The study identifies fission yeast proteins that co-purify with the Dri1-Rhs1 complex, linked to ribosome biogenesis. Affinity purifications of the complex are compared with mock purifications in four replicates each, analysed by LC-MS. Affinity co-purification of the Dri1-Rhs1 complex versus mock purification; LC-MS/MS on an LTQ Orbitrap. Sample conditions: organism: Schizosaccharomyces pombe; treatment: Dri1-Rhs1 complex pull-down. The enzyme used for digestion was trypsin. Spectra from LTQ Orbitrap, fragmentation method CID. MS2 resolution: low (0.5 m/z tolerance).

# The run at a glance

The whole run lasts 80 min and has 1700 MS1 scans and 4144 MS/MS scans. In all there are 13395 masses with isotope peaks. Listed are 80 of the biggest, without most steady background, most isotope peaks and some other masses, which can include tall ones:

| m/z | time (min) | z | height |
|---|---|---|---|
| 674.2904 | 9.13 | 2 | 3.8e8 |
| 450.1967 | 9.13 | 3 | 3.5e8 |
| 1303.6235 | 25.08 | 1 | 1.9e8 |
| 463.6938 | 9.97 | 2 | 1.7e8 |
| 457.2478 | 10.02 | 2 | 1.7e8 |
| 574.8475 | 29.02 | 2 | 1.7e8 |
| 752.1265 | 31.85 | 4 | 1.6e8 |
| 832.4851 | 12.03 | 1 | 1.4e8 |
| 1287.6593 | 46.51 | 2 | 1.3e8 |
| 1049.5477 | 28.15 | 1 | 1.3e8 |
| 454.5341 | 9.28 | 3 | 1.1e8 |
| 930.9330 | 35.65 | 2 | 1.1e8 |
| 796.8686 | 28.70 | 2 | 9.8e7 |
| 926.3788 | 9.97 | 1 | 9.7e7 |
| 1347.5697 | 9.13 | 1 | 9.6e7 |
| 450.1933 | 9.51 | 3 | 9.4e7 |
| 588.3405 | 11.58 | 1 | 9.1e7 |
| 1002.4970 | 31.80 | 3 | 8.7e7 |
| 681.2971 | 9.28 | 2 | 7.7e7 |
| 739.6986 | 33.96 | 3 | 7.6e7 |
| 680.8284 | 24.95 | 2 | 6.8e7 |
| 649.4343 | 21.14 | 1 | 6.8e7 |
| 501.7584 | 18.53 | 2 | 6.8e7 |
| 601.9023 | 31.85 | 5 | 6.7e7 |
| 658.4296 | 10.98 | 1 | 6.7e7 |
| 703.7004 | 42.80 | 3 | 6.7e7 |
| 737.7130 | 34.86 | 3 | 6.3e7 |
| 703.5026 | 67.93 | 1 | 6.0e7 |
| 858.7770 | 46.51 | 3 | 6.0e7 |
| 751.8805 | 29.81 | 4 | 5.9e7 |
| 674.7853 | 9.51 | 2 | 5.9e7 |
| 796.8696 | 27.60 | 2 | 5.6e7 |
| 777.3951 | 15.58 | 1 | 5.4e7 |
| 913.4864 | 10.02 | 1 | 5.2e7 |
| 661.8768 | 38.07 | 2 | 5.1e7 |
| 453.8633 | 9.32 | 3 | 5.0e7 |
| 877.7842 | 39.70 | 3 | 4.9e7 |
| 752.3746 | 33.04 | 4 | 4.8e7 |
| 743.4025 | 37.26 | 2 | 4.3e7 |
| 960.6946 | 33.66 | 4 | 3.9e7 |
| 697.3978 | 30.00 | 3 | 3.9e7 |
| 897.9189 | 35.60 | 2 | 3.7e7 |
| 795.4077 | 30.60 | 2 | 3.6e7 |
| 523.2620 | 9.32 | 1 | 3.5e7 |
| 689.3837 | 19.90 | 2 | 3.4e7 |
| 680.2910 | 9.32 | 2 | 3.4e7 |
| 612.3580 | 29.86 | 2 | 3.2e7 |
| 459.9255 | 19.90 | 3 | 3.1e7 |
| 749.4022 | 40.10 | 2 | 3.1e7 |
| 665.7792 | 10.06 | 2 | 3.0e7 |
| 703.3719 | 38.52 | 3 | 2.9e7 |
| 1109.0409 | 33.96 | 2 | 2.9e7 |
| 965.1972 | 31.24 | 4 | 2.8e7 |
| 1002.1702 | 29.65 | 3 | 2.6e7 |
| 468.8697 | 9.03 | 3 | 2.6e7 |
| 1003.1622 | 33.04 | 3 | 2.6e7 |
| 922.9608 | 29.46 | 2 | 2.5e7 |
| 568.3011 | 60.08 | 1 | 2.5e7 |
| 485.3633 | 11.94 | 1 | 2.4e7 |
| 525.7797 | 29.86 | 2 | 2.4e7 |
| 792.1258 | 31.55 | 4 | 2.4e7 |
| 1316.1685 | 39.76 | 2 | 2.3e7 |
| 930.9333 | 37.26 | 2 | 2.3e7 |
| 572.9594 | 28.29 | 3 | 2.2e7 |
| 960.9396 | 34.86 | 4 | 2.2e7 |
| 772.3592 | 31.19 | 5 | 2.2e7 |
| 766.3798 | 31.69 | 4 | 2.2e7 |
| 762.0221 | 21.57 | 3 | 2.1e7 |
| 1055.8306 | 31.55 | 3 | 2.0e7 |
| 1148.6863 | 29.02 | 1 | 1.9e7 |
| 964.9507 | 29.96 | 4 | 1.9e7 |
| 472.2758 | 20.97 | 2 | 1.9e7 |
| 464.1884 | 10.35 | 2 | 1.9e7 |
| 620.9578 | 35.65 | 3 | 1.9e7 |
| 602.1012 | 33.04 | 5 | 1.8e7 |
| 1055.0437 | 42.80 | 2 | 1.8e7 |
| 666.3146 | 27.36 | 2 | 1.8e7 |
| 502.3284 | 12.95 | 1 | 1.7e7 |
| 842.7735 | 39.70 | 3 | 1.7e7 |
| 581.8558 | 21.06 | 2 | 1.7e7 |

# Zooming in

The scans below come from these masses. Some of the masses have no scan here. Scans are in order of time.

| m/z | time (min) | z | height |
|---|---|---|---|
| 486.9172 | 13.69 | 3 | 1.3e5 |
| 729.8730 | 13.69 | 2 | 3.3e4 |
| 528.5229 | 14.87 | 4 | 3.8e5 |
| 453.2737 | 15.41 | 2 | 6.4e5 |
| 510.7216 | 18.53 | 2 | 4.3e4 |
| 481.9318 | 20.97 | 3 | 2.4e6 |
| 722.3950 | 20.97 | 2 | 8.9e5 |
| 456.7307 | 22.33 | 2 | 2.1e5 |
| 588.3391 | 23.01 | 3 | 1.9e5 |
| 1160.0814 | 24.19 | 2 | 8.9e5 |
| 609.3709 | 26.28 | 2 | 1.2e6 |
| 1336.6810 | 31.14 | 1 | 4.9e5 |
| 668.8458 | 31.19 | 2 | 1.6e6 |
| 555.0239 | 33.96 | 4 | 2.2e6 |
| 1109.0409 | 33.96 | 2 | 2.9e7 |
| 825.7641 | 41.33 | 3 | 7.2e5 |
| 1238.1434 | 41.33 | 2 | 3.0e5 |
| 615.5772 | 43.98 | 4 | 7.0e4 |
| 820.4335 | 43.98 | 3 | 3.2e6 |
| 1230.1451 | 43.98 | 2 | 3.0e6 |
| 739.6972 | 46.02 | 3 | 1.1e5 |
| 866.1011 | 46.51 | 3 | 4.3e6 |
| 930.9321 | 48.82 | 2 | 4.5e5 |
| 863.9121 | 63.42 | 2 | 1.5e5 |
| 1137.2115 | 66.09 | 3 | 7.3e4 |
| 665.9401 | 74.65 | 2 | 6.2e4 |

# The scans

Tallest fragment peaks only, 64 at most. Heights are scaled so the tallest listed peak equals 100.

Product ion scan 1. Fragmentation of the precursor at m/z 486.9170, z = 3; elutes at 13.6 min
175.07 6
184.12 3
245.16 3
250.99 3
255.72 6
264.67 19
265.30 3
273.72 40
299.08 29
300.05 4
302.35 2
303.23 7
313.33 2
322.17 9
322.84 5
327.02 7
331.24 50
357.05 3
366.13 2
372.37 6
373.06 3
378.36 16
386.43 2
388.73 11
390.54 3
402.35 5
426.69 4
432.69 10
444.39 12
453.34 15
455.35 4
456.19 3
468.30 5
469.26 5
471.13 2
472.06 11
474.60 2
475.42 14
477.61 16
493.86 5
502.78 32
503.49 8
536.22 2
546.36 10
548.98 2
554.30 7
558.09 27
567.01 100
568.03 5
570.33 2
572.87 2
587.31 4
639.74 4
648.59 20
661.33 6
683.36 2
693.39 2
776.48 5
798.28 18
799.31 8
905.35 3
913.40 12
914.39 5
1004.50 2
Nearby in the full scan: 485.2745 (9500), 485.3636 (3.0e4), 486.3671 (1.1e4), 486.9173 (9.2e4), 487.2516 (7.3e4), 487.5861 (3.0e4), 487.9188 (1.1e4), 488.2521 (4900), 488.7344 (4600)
Possible sequences:
1. YYKVEDDGSVKR (prob. 99%)
Fragment ions: y1 at 175.07 | y4^2+ at 245.16 | y5^2+ at 273.72 | a2 at 299.08 | y2 at 303.23 | y6-H2O^2+ at 322.17 | y6^2+ at 331.24 | y10^3+ at 378.36 | y7^2+ at 388.73 | y3 at 402.35 | y11^3+ at 432.69 | y8-H2O^2+ at 444.39 | y8^2+ at 453.34 | b3 at 455.35 | y9^2+ at 502.78 | y5 at 546.36 | b4 at 554.30 | y10^2+ at 567.01 | y11^2+ at 648.59 | y6 at 661.33 | b5 at 683.36 | y7 at 776.48 | b6 at 798.28 | b6 13C at 799.31 | y8 at 905.35 | b7 at 913.40 | b7 13C at 914.39 | y9 at 1004.50

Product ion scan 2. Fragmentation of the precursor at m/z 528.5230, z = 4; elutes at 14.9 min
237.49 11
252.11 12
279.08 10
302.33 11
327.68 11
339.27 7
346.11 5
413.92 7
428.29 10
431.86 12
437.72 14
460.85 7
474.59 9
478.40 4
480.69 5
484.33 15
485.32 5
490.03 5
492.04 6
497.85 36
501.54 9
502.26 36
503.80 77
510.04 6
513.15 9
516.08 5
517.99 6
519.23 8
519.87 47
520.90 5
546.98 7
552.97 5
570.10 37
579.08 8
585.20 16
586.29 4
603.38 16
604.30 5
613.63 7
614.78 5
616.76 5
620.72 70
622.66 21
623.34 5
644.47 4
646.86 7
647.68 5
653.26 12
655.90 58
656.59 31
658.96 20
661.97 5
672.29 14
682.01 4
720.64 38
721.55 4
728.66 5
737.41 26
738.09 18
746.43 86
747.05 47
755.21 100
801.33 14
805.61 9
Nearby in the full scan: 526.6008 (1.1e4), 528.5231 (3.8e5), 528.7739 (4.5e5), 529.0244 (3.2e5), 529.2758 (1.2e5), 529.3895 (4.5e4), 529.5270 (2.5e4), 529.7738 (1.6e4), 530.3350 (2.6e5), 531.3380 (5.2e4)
Possible sequences:
1. EDMARLLKEYQ[Deamidated]ELMNVK (prob. 20%)
2. EDMARLLKEYQELMN[Deamidated]VK (prob. 15%)
Same sequence; the site is what is uncertain.
Fragment ions for the first candidate: b5^2+ at 302.33 | y7^2+ at 431.86 | y12^3+ at 503.80 | y8^2+ at 513.15 | b5-H2O at 585.20 | b5-H2O 13C at 586.29 | b5 at 603.38 | b16^3+ at 655.90 | y12^2+ at 755.21

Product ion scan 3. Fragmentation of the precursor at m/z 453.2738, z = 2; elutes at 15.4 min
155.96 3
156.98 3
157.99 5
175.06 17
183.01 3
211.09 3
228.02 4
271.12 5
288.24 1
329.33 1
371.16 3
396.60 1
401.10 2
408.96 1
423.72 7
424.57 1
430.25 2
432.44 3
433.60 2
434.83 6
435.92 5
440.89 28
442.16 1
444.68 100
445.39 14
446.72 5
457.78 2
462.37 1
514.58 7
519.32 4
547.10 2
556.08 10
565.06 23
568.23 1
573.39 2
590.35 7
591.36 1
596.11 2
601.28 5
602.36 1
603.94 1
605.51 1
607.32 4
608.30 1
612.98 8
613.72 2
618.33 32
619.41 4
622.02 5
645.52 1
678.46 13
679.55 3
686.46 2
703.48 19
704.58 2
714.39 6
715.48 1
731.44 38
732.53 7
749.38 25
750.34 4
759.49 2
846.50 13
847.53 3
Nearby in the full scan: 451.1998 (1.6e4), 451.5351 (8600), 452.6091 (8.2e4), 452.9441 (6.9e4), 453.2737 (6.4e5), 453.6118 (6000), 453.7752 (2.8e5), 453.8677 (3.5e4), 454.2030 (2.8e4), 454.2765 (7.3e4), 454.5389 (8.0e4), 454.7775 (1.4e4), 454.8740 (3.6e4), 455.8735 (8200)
Possible sequences:
1. RAAYGVLR (prob. 99%)
Fragment ions: y1 at 175.06 | b2-NH3 at 211.09 | b2 at 228.02 | prec-H2O^2+ at 444.68 | b5 at 519.32 | b6-NH3 at 601.28 | b6-NH3 13C at 602.36 | y5 at 607.32 | y5 13C at 608.30 | b6 at 618.33 | b6 13C at 619.41 | y6 at 678.46 | y6 13C at 679.55 | a7 at 703.48 | b7-NH3 at 714.39 | b7-NH3 13C at 715.48 | b7 at 731.44 | y7 at 749.38 | y7 13C at 750.34

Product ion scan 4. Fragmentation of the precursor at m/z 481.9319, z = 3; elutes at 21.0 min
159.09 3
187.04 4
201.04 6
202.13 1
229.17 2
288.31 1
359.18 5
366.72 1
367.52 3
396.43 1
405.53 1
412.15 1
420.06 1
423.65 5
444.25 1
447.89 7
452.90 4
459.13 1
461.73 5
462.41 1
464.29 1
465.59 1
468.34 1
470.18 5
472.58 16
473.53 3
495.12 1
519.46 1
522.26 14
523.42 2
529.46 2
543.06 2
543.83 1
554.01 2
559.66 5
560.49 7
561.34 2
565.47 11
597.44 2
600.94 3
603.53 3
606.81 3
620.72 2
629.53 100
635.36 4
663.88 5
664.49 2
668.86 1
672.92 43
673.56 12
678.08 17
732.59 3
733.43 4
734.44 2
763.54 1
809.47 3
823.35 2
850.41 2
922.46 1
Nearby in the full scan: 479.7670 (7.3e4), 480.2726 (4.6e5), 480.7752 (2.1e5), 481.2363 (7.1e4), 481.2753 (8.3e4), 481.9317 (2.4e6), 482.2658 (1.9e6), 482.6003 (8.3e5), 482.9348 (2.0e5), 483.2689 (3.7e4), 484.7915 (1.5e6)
Possible sequences:
1. VSGGGHVSQIYAIR (prob. 99%)
Fragment ions: a2 at 159.09 | b2 at 187.04 | y3 at 359.18 | b10^2+ at 461.73 | y4 at 522.26 | y4 13C at 523.42 | y11^2+ at 600.94 | y12^2+ at 629.53 | y13-H2O^2+ at 663.88 | y13^2+ at 672.92 | b9 at 809.47

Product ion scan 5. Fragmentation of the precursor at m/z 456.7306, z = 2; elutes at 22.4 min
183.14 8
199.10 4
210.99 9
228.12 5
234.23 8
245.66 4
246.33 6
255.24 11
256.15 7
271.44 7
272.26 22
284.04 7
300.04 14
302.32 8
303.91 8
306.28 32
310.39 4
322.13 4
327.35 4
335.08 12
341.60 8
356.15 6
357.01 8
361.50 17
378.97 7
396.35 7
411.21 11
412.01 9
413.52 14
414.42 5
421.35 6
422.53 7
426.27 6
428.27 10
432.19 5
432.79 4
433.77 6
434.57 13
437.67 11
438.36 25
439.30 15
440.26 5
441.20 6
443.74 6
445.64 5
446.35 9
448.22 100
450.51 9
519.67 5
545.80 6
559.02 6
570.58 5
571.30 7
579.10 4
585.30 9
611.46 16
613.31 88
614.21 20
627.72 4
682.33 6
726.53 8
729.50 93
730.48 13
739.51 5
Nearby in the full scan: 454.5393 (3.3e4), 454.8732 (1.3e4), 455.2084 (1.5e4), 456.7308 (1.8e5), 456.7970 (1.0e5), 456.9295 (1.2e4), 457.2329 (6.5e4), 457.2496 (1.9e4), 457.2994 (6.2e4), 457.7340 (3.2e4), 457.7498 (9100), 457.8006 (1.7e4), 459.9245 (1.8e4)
Possible sequences: unknown

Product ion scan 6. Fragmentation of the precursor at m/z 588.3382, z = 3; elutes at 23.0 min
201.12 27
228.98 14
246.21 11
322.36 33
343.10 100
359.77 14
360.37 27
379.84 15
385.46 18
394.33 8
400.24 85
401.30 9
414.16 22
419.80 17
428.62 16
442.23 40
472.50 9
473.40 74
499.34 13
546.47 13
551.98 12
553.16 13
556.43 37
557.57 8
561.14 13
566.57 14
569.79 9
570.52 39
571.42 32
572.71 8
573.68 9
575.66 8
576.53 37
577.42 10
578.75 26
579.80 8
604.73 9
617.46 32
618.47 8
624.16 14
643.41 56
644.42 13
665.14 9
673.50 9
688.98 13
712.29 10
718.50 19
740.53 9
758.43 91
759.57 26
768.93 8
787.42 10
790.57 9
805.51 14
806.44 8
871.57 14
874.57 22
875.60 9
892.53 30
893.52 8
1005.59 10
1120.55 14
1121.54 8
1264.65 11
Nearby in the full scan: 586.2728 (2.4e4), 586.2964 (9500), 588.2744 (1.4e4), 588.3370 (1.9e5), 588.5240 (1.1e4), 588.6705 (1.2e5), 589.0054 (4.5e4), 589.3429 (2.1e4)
Possible sequences:
1. RLIYATSSLDSGVPKR (prob. 99%)
Fragment ions: y6^2+ at 322.36 | b6^2+ at 359.77 | y7^2+ at 379.84 | y3 at 400.24 | y3 13C at 401.30 | y4 at 499.34 | b4 at 546.47 | b10-H2O^2+ at 551.98 | y5 at 556.43 | y5 13C at 557.57 | b10^2+ at 561.14 | b5 at 617.46 | b5 13C at 618.47 | y6 at 643.41 | y6 13C at 644.42 | b13-H2O^2+ at 673.50 | b6 at 718.50 | y7 at 758.43 | y7 13C at 759.57 | b7-H2O at 787.42 | b7 at 805.51 | b7 13C at 806.44 | y8 at 871.57 | b8 at 892.53 | b8 13C at 893.52 | b9 at 1005.59 | b10 at 1120.55 | b10 13C at 1121.54 | b12 at 1264.65

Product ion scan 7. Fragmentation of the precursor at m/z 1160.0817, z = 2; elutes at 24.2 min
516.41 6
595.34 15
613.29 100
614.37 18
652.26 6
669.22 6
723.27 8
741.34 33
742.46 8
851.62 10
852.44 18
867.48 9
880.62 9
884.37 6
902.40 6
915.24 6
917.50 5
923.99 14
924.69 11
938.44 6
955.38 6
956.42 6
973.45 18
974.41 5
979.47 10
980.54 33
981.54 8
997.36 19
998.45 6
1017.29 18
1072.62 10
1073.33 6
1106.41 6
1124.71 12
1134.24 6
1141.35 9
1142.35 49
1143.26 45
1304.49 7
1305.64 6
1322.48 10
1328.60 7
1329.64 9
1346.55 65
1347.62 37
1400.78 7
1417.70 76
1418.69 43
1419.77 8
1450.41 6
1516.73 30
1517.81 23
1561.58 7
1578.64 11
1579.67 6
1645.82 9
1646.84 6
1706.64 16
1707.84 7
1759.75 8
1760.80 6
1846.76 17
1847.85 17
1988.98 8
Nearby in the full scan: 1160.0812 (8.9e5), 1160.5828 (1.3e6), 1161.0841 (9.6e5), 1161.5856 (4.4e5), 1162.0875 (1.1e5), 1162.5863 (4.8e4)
Possible sequences: no confident match

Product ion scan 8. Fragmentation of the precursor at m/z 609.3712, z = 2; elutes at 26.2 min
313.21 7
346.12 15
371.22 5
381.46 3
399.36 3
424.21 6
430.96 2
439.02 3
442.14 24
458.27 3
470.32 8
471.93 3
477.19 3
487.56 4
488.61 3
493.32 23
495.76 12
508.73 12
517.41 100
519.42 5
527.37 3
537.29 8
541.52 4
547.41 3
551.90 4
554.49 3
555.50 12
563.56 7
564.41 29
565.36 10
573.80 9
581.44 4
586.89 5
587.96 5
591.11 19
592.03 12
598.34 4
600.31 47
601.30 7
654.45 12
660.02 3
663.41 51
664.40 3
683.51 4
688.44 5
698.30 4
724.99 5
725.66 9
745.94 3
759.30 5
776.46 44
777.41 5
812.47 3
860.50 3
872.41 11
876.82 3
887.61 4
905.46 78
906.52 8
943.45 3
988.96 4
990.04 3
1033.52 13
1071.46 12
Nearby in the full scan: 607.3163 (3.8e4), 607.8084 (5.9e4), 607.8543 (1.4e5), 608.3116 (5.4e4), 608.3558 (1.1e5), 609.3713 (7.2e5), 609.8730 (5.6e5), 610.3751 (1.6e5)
Possible sequences:
1. AIKEIVAFAQK (prob. 99%)
Fragment ions: b3 at 313.21 | y3 at 346.12 | b4-H2O at 424.21 | b4 at 442.14 | y4 at 493.32 | y9^2+ at 517.41 | b5-H2O at 537.29 | b5 at 555.50 | y5 at 564.41 | y5 13C at 565.36 | y10^2+ at 573.80 | prec-H2O^2+ at 600.31 | b6 at 654.45 | y6 at 663.41 | y6 13C at 664.40 | b7 at 725.66 | y7 at 776.46 | y7 13C at 777.41 | b8 at 872.41 | y8-H2O at 887.61 | y8 at 905.46 | y8 13C at 906.52 | b9 at 943.45 | y9 at 1033.52 | b10 at 1071.46

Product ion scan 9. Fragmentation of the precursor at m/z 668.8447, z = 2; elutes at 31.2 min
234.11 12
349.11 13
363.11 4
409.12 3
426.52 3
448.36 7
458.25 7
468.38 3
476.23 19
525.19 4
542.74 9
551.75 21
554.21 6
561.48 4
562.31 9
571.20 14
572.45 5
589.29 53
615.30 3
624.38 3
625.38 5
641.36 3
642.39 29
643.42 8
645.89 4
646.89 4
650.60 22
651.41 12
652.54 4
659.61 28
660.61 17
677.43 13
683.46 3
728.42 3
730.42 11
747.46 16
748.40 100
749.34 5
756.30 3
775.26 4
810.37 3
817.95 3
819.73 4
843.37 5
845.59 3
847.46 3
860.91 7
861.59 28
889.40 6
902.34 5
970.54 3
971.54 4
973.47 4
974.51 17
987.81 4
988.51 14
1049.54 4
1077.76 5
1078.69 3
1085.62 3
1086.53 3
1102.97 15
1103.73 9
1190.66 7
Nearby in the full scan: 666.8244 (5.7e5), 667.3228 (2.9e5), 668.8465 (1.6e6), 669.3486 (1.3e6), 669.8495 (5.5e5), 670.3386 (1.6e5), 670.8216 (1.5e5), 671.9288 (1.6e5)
Possible sequences:
1. SFQLLAN[Deamidated]NVDSK (prob. 95%)
Fragment ions: y2 at 234.11 | y3 at 349.11 | b3 at 363.11 | b4-H2O at 458.25 | b4 at 476.23 | y10^2+ at 551.75 | a5 at 561.48 | y5 at 562.31 | b5-H2O at 571.20 | b5-NH3 at 572.45 | b5 at 589.29 | y11^2+ at 625.38 | b6-H2O at 642.39 | y6 at 677.43 | y7-H2O at 730.42 | a7 at 747.46 | y7 at 748.40 | y7 13C at 749.34 | y8-H2O at 843.37 | y8 at 861.59 | b8 at 889.40 | b9-H2O at 970.54 | b9-NH3 at 971.54 | y9 at 974.51 | b9 at 988.51 | b11 at 1190.66

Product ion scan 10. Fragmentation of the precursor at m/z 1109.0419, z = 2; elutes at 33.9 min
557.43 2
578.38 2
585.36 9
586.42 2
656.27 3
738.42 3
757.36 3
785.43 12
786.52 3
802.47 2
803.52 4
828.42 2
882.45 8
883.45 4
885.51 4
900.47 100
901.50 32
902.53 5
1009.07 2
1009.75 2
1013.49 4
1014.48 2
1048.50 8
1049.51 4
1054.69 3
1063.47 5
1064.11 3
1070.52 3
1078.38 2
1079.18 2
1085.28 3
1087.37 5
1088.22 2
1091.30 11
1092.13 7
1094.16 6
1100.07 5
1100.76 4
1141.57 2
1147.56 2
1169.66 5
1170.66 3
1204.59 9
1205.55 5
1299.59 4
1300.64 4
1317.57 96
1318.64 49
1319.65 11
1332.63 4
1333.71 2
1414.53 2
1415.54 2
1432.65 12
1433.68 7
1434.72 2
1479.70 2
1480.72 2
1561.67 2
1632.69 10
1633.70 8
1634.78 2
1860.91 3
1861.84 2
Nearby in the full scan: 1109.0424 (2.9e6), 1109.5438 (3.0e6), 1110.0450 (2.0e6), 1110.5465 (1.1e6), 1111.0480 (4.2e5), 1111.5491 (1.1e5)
Possible sequences: no reliable match

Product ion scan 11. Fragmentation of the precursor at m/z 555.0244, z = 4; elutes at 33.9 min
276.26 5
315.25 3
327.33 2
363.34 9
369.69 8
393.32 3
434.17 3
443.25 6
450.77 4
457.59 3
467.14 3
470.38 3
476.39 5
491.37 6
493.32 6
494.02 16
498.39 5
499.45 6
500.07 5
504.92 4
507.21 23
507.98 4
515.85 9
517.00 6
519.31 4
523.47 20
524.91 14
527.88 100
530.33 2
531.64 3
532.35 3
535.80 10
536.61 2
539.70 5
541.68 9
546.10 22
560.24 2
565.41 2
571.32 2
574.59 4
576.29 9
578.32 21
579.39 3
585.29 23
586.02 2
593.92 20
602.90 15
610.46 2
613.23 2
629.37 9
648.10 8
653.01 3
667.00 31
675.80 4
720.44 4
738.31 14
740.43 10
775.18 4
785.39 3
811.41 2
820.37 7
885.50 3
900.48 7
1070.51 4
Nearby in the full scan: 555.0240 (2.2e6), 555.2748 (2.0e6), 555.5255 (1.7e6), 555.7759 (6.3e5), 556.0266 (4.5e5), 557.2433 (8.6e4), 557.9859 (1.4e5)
Possible sequences: no peptide assigned

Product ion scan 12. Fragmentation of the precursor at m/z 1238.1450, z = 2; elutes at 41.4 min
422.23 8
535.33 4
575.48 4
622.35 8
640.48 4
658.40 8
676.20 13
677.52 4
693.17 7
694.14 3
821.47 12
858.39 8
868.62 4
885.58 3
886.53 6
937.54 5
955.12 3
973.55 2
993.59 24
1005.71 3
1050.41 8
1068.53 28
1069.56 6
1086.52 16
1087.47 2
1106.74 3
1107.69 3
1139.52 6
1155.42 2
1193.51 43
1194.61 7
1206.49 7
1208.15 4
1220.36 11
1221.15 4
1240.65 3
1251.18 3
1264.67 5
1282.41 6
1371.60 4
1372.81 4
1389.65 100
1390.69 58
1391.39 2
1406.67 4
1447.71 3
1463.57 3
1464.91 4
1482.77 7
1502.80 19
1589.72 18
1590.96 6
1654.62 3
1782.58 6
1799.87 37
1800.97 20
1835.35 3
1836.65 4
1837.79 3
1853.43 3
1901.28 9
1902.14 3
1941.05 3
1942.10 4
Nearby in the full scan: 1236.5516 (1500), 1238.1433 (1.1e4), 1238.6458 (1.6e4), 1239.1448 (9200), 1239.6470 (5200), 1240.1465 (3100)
Possible sequences:
1. IVM[Oxidation]TQSPLSLPVSLGDQASISC[Carbamidomethyl]R (prob. 99%)
Fragment ions: y3 at 422.23 | y4 at 535.33 | y5 at 622.35 | b6-H2O at 658.40 | b6 at 676.20 | y6 at 693.17 | y6 13C at 694.14 | y7 at 821.47 | a8 at 858.39 | b8 at 886.53 | b9 at 973.55 | y9 at 993.59 | b10-H2O at 1068.53 | b10 at 1086.52 | b10 13C at 1087.47 | y11 at 1193.51 | y11 13C at 1194.61 | b12-H2O at 1264.67 | y13-H2O at 1371.60 | y13 at 1389.65 | y13 13C at 1390.69 | b14-H2O at 1464.91 | b14 at 1482.77 | y14 at 1502.80 | y15 at 1589.72 | y17 at 1799.87 | y17 13C at 1800.97 | b19 at 1941.05 | b19 13C at 1942.10

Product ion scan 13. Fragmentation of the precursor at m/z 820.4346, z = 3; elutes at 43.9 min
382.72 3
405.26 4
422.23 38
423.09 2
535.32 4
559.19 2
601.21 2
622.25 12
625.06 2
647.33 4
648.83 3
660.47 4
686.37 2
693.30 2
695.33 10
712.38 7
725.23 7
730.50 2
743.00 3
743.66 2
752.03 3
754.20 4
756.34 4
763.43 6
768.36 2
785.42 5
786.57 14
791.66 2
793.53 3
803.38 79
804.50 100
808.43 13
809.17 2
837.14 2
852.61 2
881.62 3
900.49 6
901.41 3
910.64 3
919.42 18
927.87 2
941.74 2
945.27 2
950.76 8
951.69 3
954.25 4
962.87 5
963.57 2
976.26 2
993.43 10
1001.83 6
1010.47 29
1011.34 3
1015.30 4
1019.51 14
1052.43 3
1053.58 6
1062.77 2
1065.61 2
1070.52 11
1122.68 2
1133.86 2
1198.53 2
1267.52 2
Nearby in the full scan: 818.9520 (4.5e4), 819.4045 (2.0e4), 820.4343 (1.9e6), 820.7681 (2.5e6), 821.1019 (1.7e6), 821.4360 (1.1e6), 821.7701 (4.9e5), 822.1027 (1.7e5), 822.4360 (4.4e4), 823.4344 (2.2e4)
Against scan 12, the neutral mass is about 15.99 Da lighter. Recurring here: that scan's y3, y4, y5, y6 and y9. Moved by the same mass: scan 12's b6 to 660.47, b10 to 1070.52.
Possible sequences:
1. IVMTQSPLSLPVSLGDQASISC[Carbamidomethyl]R (prob. 90%)
Fragment ions: y3 at 422.23 | y3 13C at 423.09 | y4 at 535.32 | y5 at 622.25 | b6 at 660.47 | y6 at 693.30 | y13^2+ at 695.33 | y14^2+ at 752.03 | y15-H2O^2+ at 786.57 | y7-H2O at 803.38 | y17^2+ at 900.49 | b18^2+ or y8-NH3 at 919.42 | y9 at 993.43 | b20-H2O^2+ at 1010.47 | b20^2+ at 1019.51 | b10-NH3 at 1053.58 | b10 at 1070.52

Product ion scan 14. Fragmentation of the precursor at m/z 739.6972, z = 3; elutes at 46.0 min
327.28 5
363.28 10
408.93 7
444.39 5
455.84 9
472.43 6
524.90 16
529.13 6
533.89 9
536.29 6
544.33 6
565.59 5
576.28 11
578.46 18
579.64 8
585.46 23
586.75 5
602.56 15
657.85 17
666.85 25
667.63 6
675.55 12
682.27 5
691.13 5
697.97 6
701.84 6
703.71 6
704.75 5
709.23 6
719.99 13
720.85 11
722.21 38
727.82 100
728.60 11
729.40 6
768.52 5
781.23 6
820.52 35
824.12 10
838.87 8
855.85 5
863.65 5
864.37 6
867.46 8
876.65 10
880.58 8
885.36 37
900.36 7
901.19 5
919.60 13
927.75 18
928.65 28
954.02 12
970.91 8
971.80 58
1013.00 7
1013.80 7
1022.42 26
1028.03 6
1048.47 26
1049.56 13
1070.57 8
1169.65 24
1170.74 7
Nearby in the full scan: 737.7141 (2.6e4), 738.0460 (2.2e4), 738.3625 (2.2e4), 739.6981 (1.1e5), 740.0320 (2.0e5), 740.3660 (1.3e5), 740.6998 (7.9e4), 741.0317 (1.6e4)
Possible sequences:
1. ISRVEAED[Methyl]VGVYYC[Carbamidomethyl]MQQR (prob. 35%)
2. ISRVEAE[Methyl]DVGVYYC[Carbamidomethyl]MQQR (prob. 25%)
3. ISRVE[Methyl]AEDVGVYYC[Carbamidomethyl]MQQR (prob. 15%)
4. ISR[Methyl]VEAEDVGVYYC[Carbamidomethyl]MQQR (prob. 10%)
Same sequence; the site is what is uncertain.
Fragment ions for the first candidate: y7^2+ at 524.90 | y4-H2O at 544.33 | b5 or b11^2+ at 585.46 | b12-H2O^2+ at 657.85 | b12^2+ at 666.85 | y5 at 722.21 | y6-H2O at 867.46 | y6 at 885.36 | b17-H2O^2+ at 1013.00 | b17^2+ at 1022.42 | y7 at 1048.47 | y7 13C at 1049.56 | b10 at 1070.57 | b11 at 1169.65 | b11 13C at 1170.74

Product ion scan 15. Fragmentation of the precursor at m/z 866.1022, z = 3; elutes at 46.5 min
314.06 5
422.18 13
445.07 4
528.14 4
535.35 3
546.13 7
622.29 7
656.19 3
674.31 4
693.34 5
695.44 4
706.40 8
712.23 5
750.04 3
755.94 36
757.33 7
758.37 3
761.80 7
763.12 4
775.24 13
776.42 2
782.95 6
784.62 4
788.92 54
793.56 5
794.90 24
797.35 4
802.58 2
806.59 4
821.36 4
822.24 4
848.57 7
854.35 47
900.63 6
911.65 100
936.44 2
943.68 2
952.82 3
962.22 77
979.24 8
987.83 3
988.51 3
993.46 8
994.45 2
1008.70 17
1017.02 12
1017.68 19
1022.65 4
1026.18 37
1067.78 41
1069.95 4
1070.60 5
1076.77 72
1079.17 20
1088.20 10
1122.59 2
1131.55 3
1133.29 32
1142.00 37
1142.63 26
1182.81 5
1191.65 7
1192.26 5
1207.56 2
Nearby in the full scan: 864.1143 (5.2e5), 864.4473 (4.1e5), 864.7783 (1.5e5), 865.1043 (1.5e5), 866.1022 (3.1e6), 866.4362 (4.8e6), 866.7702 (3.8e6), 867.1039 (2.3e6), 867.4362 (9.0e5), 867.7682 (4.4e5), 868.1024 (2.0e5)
Possible sequences: not identified

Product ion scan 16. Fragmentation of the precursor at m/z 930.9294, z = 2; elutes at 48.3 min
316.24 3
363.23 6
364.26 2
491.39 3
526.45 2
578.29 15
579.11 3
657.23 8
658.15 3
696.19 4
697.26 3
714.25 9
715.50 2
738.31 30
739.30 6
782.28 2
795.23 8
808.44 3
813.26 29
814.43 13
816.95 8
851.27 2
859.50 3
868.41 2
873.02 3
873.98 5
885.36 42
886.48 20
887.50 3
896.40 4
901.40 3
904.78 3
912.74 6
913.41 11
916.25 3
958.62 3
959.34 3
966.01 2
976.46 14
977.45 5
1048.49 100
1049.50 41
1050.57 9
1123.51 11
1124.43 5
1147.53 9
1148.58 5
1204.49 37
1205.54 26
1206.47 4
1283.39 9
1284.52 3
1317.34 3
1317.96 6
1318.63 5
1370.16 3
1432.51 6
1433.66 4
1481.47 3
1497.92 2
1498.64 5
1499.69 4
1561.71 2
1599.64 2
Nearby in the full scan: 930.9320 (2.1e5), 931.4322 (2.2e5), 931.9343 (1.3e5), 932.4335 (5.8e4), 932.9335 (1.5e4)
Possible sequences: no confident match

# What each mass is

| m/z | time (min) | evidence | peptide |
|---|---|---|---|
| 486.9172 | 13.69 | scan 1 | YYKVEDDGSVKR |
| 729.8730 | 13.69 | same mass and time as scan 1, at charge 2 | YYKVEDDGSVKR |
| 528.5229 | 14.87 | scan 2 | EDMARLLKEYQ[Deamidated]ELMNVK (only a guess) |
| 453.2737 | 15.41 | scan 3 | RAAYGVLR |
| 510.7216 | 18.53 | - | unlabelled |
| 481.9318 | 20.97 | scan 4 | VSGGGHVSQIYAIR |
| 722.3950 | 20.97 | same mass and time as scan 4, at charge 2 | VSGGGHVSQIYAIR |
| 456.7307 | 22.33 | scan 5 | unlabelled |
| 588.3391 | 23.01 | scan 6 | RLIYATSSLDSGVPKR |
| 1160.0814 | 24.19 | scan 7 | unlabelled |
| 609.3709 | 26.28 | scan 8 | AIKEIVAFAQK |
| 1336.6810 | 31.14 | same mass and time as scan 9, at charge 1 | SFQLLAN[Deamidated]NVDSK |
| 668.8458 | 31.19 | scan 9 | SFQLLAN[Deamidated]NVDSK |
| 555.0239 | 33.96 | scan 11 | unlabelled |
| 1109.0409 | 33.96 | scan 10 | unlabelled |
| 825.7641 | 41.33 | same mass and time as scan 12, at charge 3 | IVM[Oxidation]TQSPLSLPVSLGDQASISC[Carbamidomethyl]R |
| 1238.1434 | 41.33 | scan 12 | IVM[Oxidation]TQSPLSLPVSLGDQASISC[Carbamidomethyl]R |
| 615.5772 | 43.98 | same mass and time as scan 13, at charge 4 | IVMTQSPLSLPVSLGDQASISC[Carbamidomethyl]R |
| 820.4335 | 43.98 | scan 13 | IVMTQSPLSLPVSLGDQASISC[Carbamidomethyl]R |
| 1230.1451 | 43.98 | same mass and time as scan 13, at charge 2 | IVMTQSPLSLPVSLGDQASISC[Carbamidomethyl]R |
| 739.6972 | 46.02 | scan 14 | ISRVEAED[Methyl]VGVYYC[Carbamidomethyl]MQQR (site uncertain) |
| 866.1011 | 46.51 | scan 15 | unlabelled |
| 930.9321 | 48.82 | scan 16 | unlabelled |
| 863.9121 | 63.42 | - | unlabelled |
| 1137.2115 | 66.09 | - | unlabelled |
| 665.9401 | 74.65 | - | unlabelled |